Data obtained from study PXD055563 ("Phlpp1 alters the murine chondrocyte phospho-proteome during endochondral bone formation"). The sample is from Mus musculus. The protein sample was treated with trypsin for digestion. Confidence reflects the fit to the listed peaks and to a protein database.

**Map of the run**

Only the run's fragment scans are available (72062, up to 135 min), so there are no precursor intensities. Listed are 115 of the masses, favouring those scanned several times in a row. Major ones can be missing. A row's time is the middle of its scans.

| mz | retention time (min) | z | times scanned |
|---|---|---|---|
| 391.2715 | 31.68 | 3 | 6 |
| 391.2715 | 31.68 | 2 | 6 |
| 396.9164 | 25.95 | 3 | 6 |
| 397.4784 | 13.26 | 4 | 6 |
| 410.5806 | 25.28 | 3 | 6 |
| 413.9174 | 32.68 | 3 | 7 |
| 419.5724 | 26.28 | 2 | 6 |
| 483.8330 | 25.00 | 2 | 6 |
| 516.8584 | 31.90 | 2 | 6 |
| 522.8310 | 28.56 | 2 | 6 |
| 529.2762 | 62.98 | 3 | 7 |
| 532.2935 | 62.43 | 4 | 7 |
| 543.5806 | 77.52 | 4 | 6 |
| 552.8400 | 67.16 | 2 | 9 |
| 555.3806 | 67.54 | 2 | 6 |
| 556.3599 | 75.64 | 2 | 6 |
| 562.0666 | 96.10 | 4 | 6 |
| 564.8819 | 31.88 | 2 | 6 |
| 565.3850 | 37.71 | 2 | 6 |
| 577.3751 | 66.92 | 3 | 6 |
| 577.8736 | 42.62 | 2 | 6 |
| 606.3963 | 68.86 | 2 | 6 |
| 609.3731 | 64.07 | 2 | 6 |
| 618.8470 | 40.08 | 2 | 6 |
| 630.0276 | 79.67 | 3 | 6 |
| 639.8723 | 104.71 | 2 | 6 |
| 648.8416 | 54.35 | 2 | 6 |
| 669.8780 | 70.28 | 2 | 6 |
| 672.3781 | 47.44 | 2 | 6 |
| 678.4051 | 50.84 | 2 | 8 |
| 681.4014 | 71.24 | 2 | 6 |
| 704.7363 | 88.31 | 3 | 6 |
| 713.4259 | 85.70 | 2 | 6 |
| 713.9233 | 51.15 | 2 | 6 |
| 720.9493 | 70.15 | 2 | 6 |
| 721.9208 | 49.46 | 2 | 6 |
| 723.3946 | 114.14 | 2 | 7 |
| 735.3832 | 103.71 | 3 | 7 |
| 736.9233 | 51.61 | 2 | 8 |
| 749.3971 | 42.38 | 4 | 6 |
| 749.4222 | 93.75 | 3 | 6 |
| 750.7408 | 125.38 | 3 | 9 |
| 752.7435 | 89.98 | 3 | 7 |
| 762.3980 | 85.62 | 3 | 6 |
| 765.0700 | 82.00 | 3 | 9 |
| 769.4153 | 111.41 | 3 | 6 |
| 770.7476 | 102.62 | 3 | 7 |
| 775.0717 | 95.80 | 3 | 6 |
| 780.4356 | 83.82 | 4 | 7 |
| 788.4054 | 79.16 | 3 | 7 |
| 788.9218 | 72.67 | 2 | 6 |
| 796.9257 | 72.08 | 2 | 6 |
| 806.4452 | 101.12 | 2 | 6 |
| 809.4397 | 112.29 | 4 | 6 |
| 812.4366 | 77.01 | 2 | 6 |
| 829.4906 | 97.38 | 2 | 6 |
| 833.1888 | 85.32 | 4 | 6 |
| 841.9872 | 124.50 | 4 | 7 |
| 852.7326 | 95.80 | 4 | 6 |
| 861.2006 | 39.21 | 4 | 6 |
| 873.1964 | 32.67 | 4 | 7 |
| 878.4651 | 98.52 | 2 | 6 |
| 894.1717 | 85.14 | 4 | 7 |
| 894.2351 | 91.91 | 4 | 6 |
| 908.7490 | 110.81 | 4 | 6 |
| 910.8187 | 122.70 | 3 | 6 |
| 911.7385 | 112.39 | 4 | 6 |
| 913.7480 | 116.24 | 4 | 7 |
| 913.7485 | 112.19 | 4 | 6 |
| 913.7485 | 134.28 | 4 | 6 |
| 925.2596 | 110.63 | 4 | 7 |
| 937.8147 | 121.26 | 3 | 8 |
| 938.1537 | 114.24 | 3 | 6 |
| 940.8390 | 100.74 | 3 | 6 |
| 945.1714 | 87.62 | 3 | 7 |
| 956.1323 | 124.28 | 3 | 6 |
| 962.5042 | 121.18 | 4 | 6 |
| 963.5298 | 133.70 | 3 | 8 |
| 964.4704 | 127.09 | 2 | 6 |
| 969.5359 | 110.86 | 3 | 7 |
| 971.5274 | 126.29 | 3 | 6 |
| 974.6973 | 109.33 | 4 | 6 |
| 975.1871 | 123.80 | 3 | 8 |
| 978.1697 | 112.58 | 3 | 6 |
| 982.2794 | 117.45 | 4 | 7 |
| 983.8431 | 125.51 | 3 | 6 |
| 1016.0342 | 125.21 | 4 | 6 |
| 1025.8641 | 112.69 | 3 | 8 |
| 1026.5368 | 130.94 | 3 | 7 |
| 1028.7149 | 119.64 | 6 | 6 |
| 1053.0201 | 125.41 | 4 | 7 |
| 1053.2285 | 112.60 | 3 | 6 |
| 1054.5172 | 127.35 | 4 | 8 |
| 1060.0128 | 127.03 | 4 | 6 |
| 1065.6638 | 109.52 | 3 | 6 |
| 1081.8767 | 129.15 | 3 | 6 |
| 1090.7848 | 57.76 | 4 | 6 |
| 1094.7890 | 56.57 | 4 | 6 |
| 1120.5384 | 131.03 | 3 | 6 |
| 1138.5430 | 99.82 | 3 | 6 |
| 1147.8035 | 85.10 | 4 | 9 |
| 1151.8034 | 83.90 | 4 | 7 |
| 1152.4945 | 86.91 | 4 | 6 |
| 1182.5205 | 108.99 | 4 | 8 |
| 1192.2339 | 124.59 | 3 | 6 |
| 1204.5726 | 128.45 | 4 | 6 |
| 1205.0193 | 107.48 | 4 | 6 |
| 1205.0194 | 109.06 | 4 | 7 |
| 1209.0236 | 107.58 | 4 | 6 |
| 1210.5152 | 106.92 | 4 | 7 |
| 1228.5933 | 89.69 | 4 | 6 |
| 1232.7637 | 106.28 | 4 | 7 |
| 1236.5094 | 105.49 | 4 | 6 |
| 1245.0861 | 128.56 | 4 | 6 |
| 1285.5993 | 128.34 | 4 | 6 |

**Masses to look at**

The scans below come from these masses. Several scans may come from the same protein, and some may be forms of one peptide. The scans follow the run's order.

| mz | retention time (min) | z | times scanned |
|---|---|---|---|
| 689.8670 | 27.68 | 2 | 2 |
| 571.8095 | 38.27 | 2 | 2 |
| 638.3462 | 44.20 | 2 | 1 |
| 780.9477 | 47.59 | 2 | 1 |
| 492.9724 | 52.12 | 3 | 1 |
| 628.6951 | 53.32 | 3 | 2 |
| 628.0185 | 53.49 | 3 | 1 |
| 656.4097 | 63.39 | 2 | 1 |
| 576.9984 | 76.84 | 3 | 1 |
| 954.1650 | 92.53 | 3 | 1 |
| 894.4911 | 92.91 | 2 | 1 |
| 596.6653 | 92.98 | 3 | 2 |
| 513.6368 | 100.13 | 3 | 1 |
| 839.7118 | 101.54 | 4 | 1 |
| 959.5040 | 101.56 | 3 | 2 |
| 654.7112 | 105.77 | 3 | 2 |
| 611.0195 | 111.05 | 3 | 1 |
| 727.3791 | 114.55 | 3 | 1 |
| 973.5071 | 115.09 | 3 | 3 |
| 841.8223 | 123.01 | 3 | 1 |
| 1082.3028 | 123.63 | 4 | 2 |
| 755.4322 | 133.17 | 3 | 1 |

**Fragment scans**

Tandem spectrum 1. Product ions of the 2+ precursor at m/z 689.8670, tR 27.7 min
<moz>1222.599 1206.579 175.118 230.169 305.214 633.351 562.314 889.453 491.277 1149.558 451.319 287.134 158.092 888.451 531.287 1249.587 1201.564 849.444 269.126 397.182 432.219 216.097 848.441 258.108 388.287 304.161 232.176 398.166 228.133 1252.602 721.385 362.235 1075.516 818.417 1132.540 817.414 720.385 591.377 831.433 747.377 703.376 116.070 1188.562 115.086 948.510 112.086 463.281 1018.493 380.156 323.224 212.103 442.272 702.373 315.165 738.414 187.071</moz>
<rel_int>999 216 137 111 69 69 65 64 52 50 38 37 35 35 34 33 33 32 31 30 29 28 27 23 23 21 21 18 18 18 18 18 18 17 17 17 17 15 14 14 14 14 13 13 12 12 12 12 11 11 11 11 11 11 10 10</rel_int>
Matched peaks: y1 175.118; y2 304.161; y3 432.219; y4 531.287; y7 817.414; y8 888.451; b1 362.235; b2 491.277; b3 562.314; b4 633.351; b5 720.385; b6 848.441; y1-17 158.092; y2-17 287.134; b5-18 702.373; a2 463.281; SQV internal 315.165; immonium R-17 112.086; intact tag 305.214; y7 iso1 818.417
Shortlist:
- (+304.21)-GEAASQVQER | 99%

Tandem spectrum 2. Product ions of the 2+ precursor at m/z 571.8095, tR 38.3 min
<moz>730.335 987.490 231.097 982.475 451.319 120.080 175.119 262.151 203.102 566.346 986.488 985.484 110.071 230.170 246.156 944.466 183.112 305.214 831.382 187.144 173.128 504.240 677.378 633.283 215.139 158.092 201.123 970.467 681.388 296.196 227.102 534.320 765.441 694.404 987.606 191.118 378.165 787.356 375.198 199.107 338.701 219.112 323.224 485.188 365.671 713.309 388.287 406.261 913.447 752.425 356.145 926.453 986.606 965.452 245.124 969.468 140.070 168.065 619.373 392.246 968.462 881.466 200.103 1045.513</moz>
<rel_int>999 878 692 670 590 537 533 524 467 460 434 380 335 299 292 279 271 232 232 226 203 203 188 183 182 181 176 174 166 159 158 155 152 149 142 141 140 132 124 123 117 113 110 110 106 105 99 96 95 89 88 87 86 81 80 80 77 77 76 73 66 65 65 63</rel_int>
Matched peaks: y1 175.119; y2 262.151; b1 406.261; b2 534.320; b3 681.388; b4 752.425; b5 881.466; y1-17 158.092; y2-17 245.124; immonium F 120.080; intact tag 305.214
Shortlist:
- (+304.21)-TQFAESR | 99%

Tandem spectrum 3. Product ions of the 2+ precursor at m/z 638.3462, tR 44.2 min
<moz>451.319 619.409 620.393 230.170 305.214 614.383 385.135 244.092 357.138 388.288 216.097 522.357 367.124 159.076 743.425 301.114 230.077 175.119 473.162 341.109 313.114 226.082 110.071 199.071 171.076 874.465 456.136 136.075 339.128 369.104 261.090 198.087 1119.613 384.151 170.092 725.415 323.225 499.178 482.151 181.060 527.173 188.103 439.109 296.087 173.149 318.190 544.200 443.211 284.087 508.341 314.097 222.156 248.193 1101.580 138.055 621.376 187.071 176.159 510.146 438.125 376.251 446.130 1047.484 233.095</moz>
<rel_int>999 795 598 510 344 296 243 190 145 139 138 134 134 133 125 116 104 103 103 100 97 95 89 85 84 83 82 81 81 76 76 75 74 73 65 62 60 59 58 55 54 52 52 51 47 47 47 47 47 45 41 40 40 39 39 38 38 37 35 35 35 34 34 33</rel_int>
Matched peaks: y1 451.319; y2 522.357; y3 619.409; b2 244.092; b4 473.162; b5 544.200; b2-18 226.082; b3-17 341.109; b4-17 456.136; b5-17 527.173; a2 216.097; NDA internal 301.114; intact tag 305.214
Shortlist:
- NENDAIPAK(+304.21) | 99%

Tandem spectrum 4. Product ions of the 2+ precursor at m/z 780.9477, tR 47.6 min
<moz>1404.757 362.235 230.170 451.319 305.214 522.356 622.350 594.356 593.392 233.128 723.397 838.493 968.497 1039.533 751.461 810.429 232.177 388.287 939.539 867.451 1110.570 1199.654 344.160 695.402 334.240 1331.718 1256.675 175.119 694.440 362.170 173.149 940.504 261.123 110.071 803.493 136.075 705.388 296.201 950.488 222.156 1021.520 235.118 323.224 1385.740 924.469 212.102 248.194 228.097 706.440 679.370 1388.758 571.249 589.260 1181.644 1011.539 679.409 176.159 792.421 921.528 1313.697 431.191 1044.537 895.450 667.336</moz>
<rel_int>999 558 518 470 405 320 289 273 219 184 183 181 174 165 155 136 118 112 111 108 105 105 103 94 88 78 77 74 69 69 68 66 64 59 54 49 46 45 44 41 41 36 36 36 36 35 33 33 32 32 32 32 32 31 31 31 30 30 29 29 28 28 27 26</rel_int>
Matched peaks: y1 451.319; y2 522.356; y3 593.392; y4 694.440; y5 751.461; y6 838.493; y7 939.539; y9 1199.654; b1 362.235; b3 622.350; b4 723.397; b5 810.429; b6 867.451; b7 968.497; b8 1039.533; b9 1110.570; y7-18 921.528; y9-18 1181.644; b4-18 705.388; b5-18 792.421; b7-18 950.488; b8-18 1021.520; a1 334.240; a3 594.356; a4 695.402; a7 940.504; a8 1011.539; PY-28 internal 233.128; PY internal 261.123; PYT-18 internal 344.160; PYT internal 362.170; immonium Y 136.075; intact tag 305.214
Shortlist:
- (+304.21)-GPYTSGTAAK(+304.21) | 99%

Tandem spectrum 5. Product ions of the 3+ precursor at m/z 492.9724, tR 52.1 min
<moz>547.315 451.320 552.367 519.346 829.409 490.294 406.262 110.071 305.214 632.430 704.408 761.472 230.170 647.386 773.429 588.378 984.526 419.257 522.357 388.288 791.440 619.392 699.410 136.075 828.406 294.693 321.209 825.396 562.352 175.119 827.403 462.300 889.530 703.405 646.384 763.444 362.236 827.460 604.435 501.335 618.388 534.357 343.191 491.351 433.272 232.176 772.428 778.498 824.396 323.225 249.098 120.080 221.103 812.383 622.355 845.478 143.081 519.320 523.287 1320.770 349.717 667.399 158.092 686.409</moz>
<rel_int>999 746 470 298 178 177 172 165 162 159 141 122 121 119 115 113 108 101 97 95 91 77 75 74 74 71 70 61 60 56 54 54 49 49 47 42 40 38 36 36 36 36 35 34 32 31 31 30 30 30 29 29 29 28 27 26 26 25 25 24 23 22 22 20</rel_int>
Matched peaks: y1 451.320; y2 588.378; y2^2 294.693; y4 845.478; b1 406.262; b2 519.346; b3 632.430; b4 761.472; b5 889.530; y3-17 699.410; b2-18 501.335; a2 491.351; a3 604.435; immonium H 110.071; intact tag 305.214
Shortlist:
- (+304.21)-TLIEQHK(+304.21) | 99%

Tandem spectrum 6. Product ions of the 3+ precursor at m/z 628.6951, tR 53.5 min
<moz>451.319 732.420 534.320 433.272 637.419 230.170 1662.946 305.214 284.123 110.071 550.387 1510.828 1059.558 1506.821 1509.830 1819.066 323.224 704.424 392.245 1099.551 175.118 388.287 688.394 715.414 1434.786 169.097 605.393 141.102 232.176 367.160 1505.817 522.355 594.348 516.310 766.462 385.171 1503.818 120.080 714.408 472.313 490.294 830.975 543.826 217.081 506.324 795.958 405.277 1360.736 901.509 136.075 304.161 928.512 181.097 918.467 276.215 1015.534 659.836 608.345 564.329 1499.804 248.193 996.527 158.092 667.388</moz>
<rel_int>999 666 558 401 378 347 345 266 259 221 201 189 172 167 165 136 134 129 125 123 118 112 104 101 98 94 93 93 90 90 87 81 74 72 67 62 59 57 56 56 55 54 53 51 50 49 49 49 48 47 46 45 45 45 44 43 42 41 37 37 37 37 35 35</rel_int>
Matched peaks: y1 451.319; y2 550.387; y3 637.419; y4 766.462; b1 433.272; b2 534.320; b4 732.420; b7 1015.534; b2-18 516.310; b4-18 714.408; b8-17 1099.551; a1 405.277; a2 506.324; a4 704.424; PA-28 internal 141.102; PA internal 169.097; DT internal 217.081; PAD internal 284.123; TPAD internal 385.171; intact tag 305.214; b4-18 iso1 715.414
Shortlist:
- (+304.21)-QTPTPADTESVK(+304.21) selected as M+2 | 90%

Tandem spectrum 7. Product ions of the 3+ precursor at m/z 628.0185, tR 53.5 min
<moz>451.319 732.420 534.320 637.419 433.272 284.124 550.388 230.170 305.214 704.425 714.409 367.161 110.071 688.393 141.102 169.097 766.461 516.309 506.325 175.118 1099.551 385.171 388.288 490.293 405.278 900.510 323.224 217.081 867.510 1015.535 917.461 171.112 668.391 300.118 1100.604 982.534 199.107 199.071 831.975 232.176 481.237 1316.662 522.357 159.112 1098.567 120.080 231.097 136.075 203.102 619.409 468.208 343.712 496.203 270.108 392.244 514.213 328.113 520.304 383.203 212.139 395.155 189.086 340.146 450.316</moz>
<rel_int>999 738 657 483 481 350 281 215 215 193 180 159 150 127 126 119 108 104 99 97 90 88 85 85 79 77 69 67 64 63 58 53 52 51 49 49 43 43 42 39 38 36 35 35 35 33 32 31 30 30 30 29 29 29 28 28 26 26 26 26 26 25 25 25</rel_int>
Matched peaks: y1 451.319; y2 550.388; y3 637.419; y4 766.461; y5 867.510; y6 982.534; b1 433.272; b2 534.320; b4 732.420; b6 900.510; b7 1015.535; y3-18 619.409; b2-18 516.309; b4-18 714.409; b8-18 1098.567; b8-17 1099.551; a1 405.278; a2 506.325; a4 704.425; PA-28 internal 141.102; PA internal 169.097; TP-28 internal 171.112; DT-28 internal 189.086; DT-18 internal 199.071; TP internal 199.107; TE-28 internal 203.102; DT internal 217.081; TE internal 231.097; PAD internal 284.124; TPAD internal 385.171; PADTE internal 514.213; intact tag 305.214
Shortlist:
- (+304.21)-QTPTPADTESVK(+304.21) | 99%

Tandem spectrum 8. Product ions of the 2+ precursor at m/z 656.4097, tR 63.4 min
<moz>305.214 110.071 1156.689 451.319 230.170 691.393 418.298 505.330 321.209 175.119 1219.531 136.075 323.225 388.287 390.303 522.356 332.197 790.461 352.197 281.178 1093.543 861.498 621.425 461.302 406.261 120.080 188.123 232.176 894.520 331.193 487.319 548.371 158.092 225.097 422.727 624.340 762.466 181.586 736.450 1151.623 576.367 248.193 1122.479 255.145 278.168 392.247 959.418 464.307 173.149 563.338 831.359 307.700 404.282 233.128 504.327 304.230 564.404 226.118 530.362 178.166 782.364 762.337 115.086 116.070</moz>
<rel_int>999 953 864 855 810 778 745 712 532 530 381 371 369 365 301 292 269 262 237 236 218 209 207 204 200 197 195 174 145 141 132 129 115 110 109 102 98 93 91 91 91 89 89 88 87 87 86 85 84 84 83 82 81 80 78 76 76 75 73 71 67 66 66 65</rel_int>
Matched peaks: y1 451.319; y2 522.356; y3 621.425; y4 736.450; y6 894.520; b1 418.298; b2 505.330; b3 576.367; b4 691.393; b5 790.461; b6 861.498; b2-18 487.319; a1 390.303; a3 548.371; a5 762.466; intact tag 305.214
Shortlist:
- (+304.21)-LSADVAK(+304.21) | 99%

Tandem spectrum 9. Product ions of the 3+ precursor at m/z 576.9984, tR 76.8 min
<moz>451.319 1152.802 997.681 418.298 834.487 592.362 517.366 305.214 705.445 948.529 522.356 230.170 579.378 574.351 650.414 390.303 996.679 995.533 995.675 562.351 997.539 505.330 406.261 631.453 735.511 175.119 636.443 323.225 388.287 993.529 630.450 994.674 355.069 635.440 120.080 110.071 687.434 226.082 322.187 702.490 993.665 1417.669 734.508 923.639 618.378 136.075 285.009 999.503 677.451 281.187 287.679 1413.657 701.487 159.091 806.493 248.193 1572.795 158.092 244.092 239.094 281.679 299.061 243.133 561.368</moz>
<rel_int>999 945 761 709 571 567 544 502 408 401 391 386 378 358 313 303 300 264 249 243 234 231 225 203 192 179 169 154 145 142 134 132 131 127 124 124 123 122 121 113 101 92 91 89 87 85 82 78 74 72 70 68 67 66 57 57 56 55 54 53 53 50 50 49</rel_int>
Matched peaks: y1 451.319; y2 579.378; y3 650.414; b1 406.261; b2 505.330; b3 592.362; b4 705.445; b5 834.487; b6 948.529; y2-18 561.368; y2-17 562.351; y2-17^2 281.679; b3-18 574.351; b4-18 687.434; a4 677.451; a5 806.493; intact tag 305.214
Shortlist:
- (+304.21)-TVSLENMAQK(+304.21) | 99%

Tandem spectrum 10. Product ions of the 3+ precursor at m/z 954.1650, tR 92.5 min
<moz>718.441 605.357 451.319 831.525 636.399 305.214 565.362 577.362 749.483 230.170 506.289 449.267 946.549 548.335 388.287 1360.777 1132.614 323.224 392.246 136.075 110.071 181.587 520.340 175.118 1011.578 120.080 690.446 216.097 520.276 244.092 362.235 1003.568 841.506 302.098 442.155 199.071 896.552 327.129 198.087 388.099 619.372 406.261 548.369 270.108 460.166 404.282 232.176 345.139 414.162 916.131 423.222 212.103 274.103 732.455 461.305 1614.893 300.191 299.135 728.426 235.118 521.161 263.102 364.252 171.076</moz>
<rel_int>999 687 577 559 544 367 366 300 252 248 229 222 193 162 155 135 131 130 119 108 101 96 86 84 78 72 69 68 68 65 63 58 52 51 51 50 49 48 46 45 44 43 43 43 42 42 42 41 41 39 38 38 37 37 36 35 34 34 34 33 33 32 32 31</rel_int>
Matched peaks: y1 451.319; y2 565.362; y3 636.399; y4 749.483; y5 896.552; y6 1011.578; b1 392.246; b2 449.267; b3 506.289; b4 605.357; b5 718.441; b6 831.525; b7 946.549; b8 1003.568; b9 1132.614; y2-17 548.335; y3-17 619.372; y4-17 732.455; a1 364.252; a4 577.362; a5 690.446; TN-18 internal 198.087; TN internal 216.097; QD internal 244.092; DF internal 263.102; GTD internal 274.103; N(+0.98)GE internal 302.098; TQD-18 internal 327.129; TQD internal 345.139; immonium F 120.080; intact tag 305.214
Shortlist:
- (+304.21)-SGGVILN(+0.98)GEGTDTNTQDFLANK(+304.21) | 99%

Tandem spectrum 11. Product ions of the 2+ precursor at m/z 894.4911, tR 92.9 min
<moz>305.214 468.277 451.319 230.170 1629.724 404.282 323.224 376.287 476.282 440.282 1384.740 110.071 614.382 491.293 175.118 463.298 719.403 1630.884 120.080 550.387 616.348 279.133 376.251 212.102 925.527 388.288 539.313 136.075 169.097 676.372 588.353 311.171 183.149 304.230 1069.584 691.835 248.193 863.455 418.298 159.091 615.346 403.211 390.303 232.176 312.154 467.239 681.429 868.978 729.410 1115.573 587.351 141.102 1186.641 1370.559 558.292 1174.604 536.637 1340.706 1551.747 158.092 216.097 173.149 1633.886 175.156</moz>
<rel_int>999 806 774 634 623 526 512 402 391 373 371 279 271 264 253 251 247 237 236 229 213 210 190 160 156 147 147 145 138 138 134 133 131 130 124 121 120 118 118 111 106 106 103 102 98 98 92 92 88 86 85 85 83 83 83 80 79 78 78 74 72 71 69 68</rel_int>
Matched peaks: y1 451.319; y2 614.382; y3 729.410; y5 925.527; y7 1069.584; b1 491.293; b3 719.403; b5 863.455; b8 1174.604; a1 463.298; immonium Y 136.075; immonium W 159.091; intact tag 305.214
Shortlist:
- (+304.21)-WLDGSPVDYK(+304.21) | 98%

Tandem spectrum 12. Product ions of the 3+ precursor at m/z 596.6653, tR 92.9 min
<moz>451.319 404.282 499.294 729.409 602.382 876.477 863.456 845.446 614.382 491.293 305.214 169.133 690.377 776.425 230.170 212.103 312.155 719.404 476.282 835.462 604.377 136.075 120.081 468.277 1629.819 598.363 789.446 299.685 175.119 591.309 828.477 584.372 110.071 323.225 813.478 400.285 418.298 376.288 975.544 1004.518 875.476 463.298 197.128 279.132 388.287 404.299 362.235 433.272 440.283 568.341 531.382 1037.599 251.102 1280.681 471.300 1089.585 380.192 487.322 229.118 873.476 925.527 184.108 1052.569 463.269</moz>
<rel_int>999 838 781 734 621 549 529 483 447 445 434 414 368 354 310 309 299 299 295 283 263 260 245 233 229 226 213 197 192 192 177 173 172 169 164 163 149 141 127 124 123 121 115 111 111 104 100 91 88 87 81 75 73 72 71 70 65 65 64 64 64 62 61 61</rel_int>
Same neutral mass as scan 11, at another charge and at about the same time. Recurring here: scan 11's b1, b3, b5, y1, y2, y3 and y5.
Matched peaks: y1 451.319; y2 614.382; y3 729.409; y4 828.477; y5 925.527; y5^2 463.269; b1 491.293; b2 604.377; b3 719.404; b4 776.425; b5 863.456; b5-18 845.446; a1 463.298; a5 835.462; PVD internal 312.155; immonium Y 136.075; intact tag 305.214
Shortlist:
- (+304.21)-WLDGSPVDYK(+304.21) | 99%

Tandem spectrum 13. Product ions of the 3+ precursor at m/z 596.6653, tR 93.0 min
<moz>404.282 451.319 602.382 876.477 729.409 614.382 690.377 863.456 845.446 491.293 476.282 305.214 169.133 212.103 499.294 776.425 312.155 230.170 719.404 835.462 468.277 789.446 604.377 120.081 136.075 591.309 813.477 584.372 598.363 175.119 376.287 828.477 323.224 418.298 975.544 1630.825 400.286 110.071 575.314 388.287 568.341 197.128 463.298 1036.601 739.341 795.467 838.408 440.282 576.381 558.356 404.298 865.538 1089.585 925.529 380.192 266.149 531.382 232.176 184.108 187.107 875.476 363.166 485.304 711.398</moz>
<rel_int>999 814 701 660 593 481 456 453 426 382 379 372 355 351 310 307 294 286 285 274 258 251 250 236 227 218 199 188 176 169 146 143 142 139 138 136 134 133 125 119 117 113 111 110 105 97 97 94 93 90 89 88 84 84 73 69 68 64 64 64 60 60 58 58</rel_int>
Same precursor as scan 12 and at about the same time. Shared peaks include scan 12's b3, b4, b5, y1, y2, y3, y4 and y5.
Matched peaks: y1 451.319; y2 614.382; y3 729.409; y4 828.477; y5 925.529; b1 491.293; b2 604.377; b3 719.404; b4 776.425; b5 863.456; y3-18 711.398; b5-18 845.446; a1 463.298; a2 576.381; a5 835.462; PVD internal 312.155; immonium Y 136.075; intact tag 305.214
Shortlist:
- (+304.21)-WLDGSPVDYK(+304.21) | 99%

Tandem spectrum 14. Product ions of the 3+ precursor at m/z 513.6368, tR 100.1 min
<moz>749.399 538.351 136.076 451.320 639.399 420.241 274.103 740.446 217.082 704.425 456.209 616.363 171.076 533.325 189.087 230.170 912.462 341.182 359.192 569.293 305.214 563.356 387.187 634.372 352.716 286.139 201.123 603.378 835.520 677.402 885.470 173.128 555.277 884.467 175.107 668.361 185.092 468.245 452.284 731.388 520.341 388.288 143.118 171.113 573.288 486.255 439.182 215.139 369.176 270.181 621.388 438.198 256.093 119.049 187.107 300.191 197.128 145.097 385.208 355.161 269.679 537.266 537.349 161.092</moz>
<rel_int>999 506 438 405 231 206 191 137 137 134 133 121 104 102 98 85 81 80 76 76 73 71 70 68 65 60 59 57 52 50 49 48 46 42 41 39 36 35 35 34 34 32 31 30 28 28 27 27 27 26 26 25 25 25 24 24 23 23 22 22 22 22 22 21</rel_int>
Matched peaks: -
Shortlist: unidentified

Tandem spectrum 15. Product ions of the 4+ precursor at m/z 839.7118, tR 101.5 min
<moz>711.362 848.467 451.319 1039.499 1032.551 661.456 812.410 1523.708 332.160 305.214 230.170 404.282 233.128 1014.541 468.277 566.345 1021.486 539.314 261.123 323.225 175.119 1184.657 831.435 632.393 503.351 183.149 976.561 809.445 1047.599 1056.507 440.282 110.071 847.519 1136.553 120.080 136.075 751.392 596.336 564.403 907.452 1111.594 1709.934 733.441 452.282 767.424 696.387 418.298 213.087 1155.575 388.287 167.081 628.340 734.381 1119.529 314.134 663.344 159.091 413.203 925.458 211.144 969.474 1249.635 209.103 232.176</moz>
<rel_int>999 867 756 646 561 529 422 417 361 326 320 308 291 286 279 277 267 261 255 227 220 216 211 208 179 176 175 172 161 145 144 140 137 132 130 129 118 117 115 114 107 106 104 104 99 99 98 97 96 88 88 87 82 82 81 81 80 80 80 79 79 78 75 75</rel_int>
Matched peaks: -
Shortlist: no peptide assigned

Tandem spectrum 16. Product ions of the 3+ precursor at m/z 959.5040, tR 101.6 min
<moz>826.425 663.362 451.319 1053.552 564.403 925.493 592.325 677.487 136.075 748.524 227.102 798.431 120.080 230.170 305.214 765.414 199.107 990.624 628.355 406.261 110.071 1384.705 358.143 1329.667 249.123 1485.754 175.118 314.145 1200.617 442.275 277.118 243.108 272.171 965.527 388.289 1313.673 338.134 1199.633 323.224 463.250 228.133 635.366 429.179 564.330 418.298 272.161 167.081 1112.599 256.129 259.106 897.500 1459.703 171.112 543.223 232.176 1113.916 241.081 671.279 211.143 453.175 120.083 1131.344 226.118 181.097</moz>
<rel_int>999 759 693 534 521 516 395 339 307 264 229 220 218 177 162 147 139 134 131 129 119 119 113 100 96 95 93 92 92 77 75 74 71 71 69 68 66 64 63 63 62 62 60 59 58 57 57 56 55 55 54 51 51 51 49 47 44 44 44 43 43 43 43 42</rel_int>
Matched peaks: y1 451.319; y2 564.403; y3 677.487; y4 748.524; y6 990.624; b1 406.261; b3 592.325; b4 663.362; b5 826.425; b6 925.493; b7 1053.552; b8 1200.617; b9 1329.667; y11-18^2 765.414; a3 564.330; a4 635.366; a5 798.431; a6 897.500; EP-28 internal 199.107; EP internal 227.102; VQ internal 228.133; NQ internal 243.108; FE-28 internal 249.123; FE-18 internal 259.106; FE internal 277.118; ANQ internal 314.145; PEM internal 358.143; PEMA internal 429.179; PEMAN internal 543.223; PEMANQ internal 671.279; immonium F 120.080; immonium Y 136.075; intact tag 305.214
Shortlist:
- (+304.21)-TGEAYVQFEEPEMANQALLK(+304.21) | 99%

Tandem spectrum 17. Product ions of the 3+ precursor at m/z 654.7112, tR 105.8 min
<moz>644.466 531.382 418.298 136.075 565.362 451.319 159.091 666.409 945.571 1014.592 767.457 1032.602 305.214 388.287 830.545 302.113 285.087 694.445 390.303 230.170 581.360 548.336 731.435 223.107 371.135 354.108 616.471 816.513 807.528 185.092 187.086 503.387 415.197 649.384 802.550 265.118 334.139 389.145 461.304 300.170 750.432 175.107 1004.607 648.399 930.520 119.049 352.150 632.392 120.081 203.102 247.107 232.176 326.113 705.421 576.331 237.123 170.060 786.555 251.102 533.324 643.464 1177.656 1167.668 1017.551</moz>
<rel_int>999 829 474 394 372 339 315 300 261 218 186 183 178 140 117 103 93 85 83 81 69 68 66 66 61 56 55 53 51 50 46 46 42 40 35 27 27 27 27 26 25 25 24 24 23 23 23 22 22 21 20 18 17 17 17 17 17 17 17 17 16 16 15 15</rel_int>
Matched peaks: y1 451.319; y2 565.362; y3 666.409; y4 767.457; y5 930.520; y6 1017.551; b1 418.298; b2 531.382; b3 644.466; b4 830.545; b5 945.571; b6 1032.602; y2-17 548.336; y3-18 648.399; y3-17 649.384; y4-17 750.432; b6-18 1014.592; b7-18 1177.656; a1 390.303; a2 503.387; a3 616.471; a4 802.550; a6 1004.607; TT-28 internal 175.107; TT-18 internal 185.092; TT internal 203.102; SY-28 internal 223.107; YT-28 internal 237.123; YT-18 internal 247.107; SY internal 251.102; YT internal 265.118; IW internal 300.170; WD internal 302.113; SYT-18 internal 334.139; SYT internal 352.150; WDS-18 internal 371.135; WDS internal 389.145; IWD internal 415.197; immonium Y 136.075; immonium W 159.091; intact tag 305.214
Shortlist:
- (+304.21)-LIIWDSYTTNK(+304.21) | 99%

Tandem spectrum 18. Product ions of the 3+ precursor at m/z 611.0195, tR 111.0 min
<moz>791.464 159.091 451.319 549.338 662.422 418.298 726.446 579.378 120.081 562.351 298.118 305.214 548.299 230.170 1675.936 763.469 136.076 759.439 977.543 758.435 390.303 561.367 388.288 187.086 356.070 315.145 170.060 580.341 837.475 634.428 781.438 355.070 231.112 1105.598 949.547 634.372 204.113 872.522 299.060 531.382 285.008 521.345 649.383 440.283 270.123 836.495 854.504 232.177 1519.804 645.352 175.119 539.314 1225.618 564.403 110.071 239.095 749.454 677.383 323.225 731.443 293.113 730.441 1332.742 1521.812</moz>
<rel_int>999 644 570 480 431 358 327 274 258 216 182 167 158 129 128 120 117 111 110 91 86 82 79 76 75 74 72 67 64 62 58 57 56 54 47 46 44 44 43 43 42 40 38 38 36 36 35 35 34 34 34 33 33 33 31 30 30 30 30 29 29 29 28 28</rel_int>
Matched peaks: y1 451.319; y2 579.378; y3 726.446; y4 854.504; b1 418.298; b2 549.338; b3 662.422; b4 791.464; b5 977.543; b6 1105.598; y2-18 561.367; y2-17 562.351; y4-18 836.495; y4-17 837.475; a1 390.303; a2 521.345; a3 634.428; a4 763.469; a5 949.547; WQ internal 315.145; immonium F 120.081; immonium W 159.091; intact tag 305.214
Shortlist:
- (+304.21)-LMLEWQFQK(+304.21) | 99%

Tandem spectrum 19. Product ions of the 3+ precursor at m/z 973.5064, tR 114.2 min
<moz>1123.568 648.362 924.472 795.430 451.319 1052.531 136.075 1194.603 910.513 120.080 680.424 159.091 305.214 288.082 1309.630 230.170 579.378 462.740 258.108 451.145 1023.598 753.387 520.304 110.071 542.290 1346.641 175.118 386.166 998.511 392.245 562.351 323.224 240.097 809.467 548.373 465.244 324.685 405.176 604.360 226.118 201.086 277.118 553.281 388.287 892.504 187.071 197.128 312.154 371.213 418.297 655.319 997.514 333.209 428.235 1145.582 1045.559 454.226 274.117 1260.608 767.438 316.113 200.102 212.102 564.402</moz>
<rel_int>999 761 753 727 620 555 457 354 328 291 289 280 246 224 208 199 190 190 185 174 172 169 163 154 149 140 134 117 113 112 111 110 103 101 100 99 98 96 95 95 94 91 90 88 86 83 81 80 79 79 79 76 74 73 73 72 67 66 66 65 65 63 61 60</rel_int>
Matched peaks: y1 451.319; y2 579.378; y3 680.424; y4 809.467; y5 910.513; y6 1023.598; b1 392.245; b2 520.304; b3 648.362; b4 795.430; b5 924.472; b6 1052.531; b7 1123.568; b8 1194.603; b9 1309.630; y2-17 562.351; y5-18 892.504; a4 767.438; AD internal 187.071; QA internal 200.102; AE internal 201.086; EQ-18 internal 240.097; EQ internal 258.108; SW internal 274.117; FE internal 277.118; DAE internal 316.113; QAAD internal 386.166; QFE internal 405.176; immonium F 120.080; immonium W 159.091; intact tag 305.214
Shortlist:
- (+304.21)-SQQFEQAADAELSWITETQK(+304.21) | 99%

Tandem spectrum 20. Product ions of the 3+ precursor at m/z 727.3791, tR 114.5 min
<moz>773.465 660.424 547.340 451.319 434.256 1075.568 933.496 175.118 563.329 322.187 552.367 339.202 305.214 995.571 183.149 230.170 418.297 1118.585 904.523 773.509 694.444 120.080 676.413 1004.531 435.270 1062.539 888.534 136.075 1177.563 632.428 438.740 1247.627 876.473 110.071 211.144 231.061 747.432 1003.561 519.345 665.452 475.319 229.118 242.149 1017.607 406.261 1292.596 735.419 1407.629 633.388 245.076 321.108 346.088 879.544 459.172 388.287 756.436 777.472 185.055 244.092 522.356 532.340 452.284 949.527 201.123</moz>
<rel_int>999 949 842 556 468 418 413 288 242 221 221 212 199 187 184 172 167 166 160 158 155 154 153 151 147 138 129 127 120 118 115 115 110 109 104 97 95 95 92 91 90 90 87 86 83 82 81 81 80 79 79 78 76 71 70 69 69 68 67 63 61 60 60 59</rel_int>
Matched peaks: y1 175.118; y2 322.187; y3 435.270; y4 563.329; y5 676.413; y6 773.465; y7 933.496; y8 1062.539; y9 1177.563; y10 1292.596; y11 1407.629; b1 434.256; b2 547.340; b3 660.424; b4 773.509; b5 888.534; b6 1003.561; b7 1118.585; b8 1247.627; y6-17 756.436; a1 406.261; a2 519.345; a3 632.428; PL-28 internal 183.149; LD-28 internal 201.123; PL internal 211.144; LD internal 229.118; DD internal 231.061; LQ internal 242.149; DE internal 245.076; PLQ internal 339.202; DDD internal 346.088; PLQI internal 452.284; LDDD internal 459.172; immonium F 120.080; intact tag 305.214
Shortlist:
- (+304.21)-EIILDDDEC(+57.02)PLQIFR | 99%

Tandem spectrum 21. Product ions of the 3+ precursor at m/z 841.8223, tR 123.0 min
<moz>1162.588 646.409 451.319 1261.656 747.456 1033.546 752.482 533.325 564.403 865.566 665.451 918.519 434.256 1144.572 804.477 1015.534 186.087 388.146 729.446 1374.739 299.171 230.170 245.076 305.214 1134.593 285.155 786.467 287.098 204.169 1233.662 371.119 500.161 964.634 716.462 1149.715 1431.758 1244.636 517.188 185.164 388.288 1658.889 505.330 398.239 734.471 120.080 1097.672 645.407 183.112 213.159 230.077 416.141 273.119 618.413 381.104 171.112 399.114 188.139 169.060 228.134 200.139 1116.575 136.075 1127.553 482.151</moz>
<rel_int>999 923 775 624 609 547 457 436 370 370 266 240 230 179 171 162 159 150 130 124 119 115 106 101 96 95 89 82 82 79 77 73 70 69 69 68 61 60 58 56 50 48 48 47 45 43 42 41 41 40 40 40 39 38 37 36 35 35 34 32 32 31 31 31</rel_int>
Matched peaks: y1 451.319; y2 564.403; y3 665.451; y4 752.482; y5 865.566; y6 964.634; y8 1149.715; b1 434.256; b2 533.325; b3 646.409; b4 747.456; b5 804.477; b6 918.519; b7 1033.546; b8 1162.588; b9 1261.656; b10 1374.739; b11 1431.758; b13 1658.889; y4-18 734.471; b4-18 729.446; b5-18 786.467; b7-18 1015.534; b8-18 1144.572; b9-17 1244.636; a2 505.330; a3 618.413; a8 1134.593; a9 1233.662; IG internal 171.112; VL-28 internal 185.164; GQ internal 186.087; QV-28 internal 200.139; VL internal 213.159; QV internal 228.134; ND internal 230.077; DE internal 245.076; TGN internal 273.119; GQV internal 285.155; GND internal 287.098; IGQ internal 299.171; TGND internal 388.146; VIGQ internal 398.239; GNDE internal 416.141; intact tag 305.214
Shortlist:
- (+304.21)-EVLTGNDEVIGQVLSTLK(+304.21) | 99%

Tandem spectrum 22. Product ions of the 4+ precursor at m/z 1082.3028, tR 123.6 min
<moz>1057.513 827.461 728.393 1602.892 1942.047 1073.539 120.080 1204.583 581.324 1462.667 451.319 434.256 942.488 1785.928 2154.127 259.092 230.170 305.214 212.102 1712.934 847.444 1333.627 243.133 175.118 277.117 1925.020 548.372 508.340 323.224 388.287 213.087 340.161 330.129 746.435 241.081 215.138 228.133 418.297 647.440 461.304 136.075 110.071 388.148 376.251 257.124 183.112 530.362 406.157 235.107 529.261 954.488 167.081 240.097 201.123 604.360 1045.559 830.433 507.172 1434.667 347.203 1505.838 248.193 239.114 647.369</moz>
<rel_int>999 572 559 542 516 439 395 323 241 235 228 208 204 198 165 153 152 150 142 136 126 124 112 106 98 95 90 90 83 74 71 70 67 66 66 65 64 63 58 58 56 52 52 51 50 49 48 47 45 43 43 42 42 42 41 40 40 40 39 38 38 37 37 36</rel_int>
Matched peaks: y1 175.118; y3 347.203; y8 847.444; y10 1073.539; y11 1505.838; y12 1602.892; y15 1942.047; y17 2154.127; b1 434.256; b2 581.324; b3 728.393; b4 827.461; b5 942.488; b6 1057.513; b7 1204.583; b8 1333.627; b9 1462.667; y13-18 1712.934; y15-17 1925.020; a9 1434.667; PN internal 212.102; PD internal 213.087; EL-28 internal 215.138; VQ internal 228.133; EE-18 internal 241.081; EL internal 243.133; QQ internal 257.124; EE internal 259.092; FE internal 277.117; VDD internal 330.129; PNQ internal 340.161; DDFE internal 507.172; PK(+304.21) internal 530.362; immonium F 120.080; intact tag 305.214
Shortlist:
- (+304.21)-EFFVDDFEELLEVQQPDPNQPK(+304.21)PEGAQMLATR | 99%

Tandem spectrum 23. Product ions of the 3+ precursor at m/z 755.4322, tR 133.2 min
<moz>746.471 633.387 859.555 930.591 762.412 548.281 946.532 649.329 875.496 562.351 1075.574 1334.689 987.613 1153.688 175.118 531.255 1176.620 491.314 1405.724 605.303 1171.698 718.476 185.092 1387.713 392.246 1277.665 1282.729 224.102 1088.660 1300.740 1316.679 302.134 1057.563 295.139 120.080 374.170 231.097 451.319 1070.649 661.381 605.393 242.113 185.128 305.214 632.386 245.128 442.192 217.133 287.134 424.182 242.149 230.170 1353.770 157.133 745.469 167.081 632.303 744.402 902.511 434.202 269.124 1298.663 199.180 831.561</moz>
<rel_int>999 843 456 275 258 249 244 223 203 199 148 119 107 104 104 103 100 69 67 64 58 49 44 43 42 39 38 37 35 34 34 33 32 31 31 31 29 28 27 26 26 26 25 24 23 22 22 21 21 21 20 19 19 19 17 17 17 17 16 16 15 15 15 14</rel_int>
Matched peaks: y1 175.118; y4 548.281; y5 649.329; y6 762.412; y7 875.496; y8 946.532; y9 1075.574; y10 1176.620; y11 1277.665; y12 1334.689; y13 1405.724; b1 392.246; b2 491.314; b3 562.351; b4 633.387; b5 746.471; b6 859.555; b7 930.591; b8 987.613; b9 1088.660; y2-17 287.134; y3-17 434.202; y4-17 531.255; y5-17 632.303; y6-18 744.402; y9-18 1057.563; y12-18 1316.679; y13-18 1387.713; b9-18 1070.649; b10-18 1171.698; b11-18 1300.740; a4 605.393; a5 718.476; a6 831.561; AL-28 internal 157.133; AL internal 185.128; PF-28 internal 217.133; TE internal 231.097; VAA internal 242.149; PF internal 245.128; TEA internal 302.134; PFE internal 374.170; immonium F 120.080; intact tag 305.214
Shortlist:
- (+304.21)-SVAALLAGTTEAILTPFER | 99%

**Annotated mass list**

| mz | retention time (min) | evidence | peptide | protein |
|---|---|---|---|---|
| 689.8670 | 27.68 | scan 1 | (+304.21)-GEAASQVQER | Dst |
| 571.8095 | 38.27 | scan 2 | (+304.21)-TQFAESR | Dst |
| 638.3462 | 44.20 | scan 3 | NENDAIPAK(+304.21) | Afdn |
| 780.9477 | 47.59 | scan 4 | (+304.21)-GPYTSGTAAK(+304.21) | Afdn |
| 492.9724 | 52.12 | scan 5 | (+304.21)-TLIEQHK(+304.21) | Dst |
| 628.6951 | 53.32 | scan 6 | (+304.21)-QTPTPADTESVK(+304.21) selected as M+2 | Dst |
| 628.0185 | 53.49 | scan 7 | (+304.21)-QTPTPADTESVK(+304.21) | Dst |
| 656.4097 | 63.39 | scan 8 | (+304.21)-LSADVAK(+304.21) | Dst |
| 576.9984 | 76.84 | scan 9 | (+304.21)-TVSLENMAQK(+304.21) | Dst |
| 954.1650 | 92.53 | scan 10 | (+304.21)-SGGVILN(+0.98)GEGTDTNTQDFLANK(+304.21) | Dst |
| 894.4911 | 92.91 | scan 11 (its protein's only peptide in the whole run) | (+304.21)-WLDGSPVDYK(+304.21) | Colec12 (rests on one peptide) |
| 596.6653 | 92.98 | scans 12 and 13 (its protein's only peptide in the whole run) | (+304.21)-WLDGSPVDYK(+304.21) | Colec12 (rests on one peptide) |
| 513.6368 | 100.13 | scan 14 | unassigned | - |
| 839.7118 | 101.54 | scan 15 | unassigned | - |
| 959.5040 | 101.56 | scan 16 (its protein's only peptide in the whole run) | (+304.21)-TGEAYVQFEEPEMANQALLK(+304.21) | Grsf1 (rests on one peptide) |
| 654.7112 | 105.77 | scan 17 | (+304.21)-LIIWDSYTTNK(+304.21) | Gnb2 (or a close relative) |
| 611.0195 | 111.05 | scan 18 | (+304.21)-LMLEWQFQK(+304.21) | Afdn |
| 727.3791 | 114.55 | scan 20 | (+304.21)-EIILDDDEC(+57.02)PLQIFR | Afdn |
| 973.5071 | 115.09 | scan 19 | (+304.21)-SQQFEQAADAELSWITETQK(+304.21) | Dst |
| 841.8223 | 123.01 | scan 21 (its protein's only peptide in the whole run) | (+304.21)-EVLTGNDEVIGQVLSTLK(+304.21) | Atp6ap1 (rests on one peptide) |
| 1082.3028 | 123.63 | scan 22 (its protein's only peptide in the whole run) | (+304.21)-EFFVDDFEELLEVQQPDPNQPK(+304.21)PEGAQMLATR | Dip2c (rests on one peptide) |
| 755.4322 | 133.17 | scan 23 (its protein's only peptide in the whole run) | (+304.21)-SVAALLAGTTEAILTPFER | Slc25a51 (rests on one peptide) |

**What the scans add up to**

- Scans 1, 2, 5, 6, 7, 8, 9, 10 and 19: 8 peptides of Dystonin (Dst, Q91ZU6). These scans cover residues 4388-4409, 4472-4483, 4985-4994, 5528-5534, 5574-5583, 5652-5671, 6782-6788 and 7303-7309 of its 7393 residues.
- Scans 3, 4, 18 and 20: 4 peptides of Afadin (Afdn, Q9QZQ1). These scans cover residues 130-138, 316-330, 1187-1196 and 1558-1566 of its 1820 residues.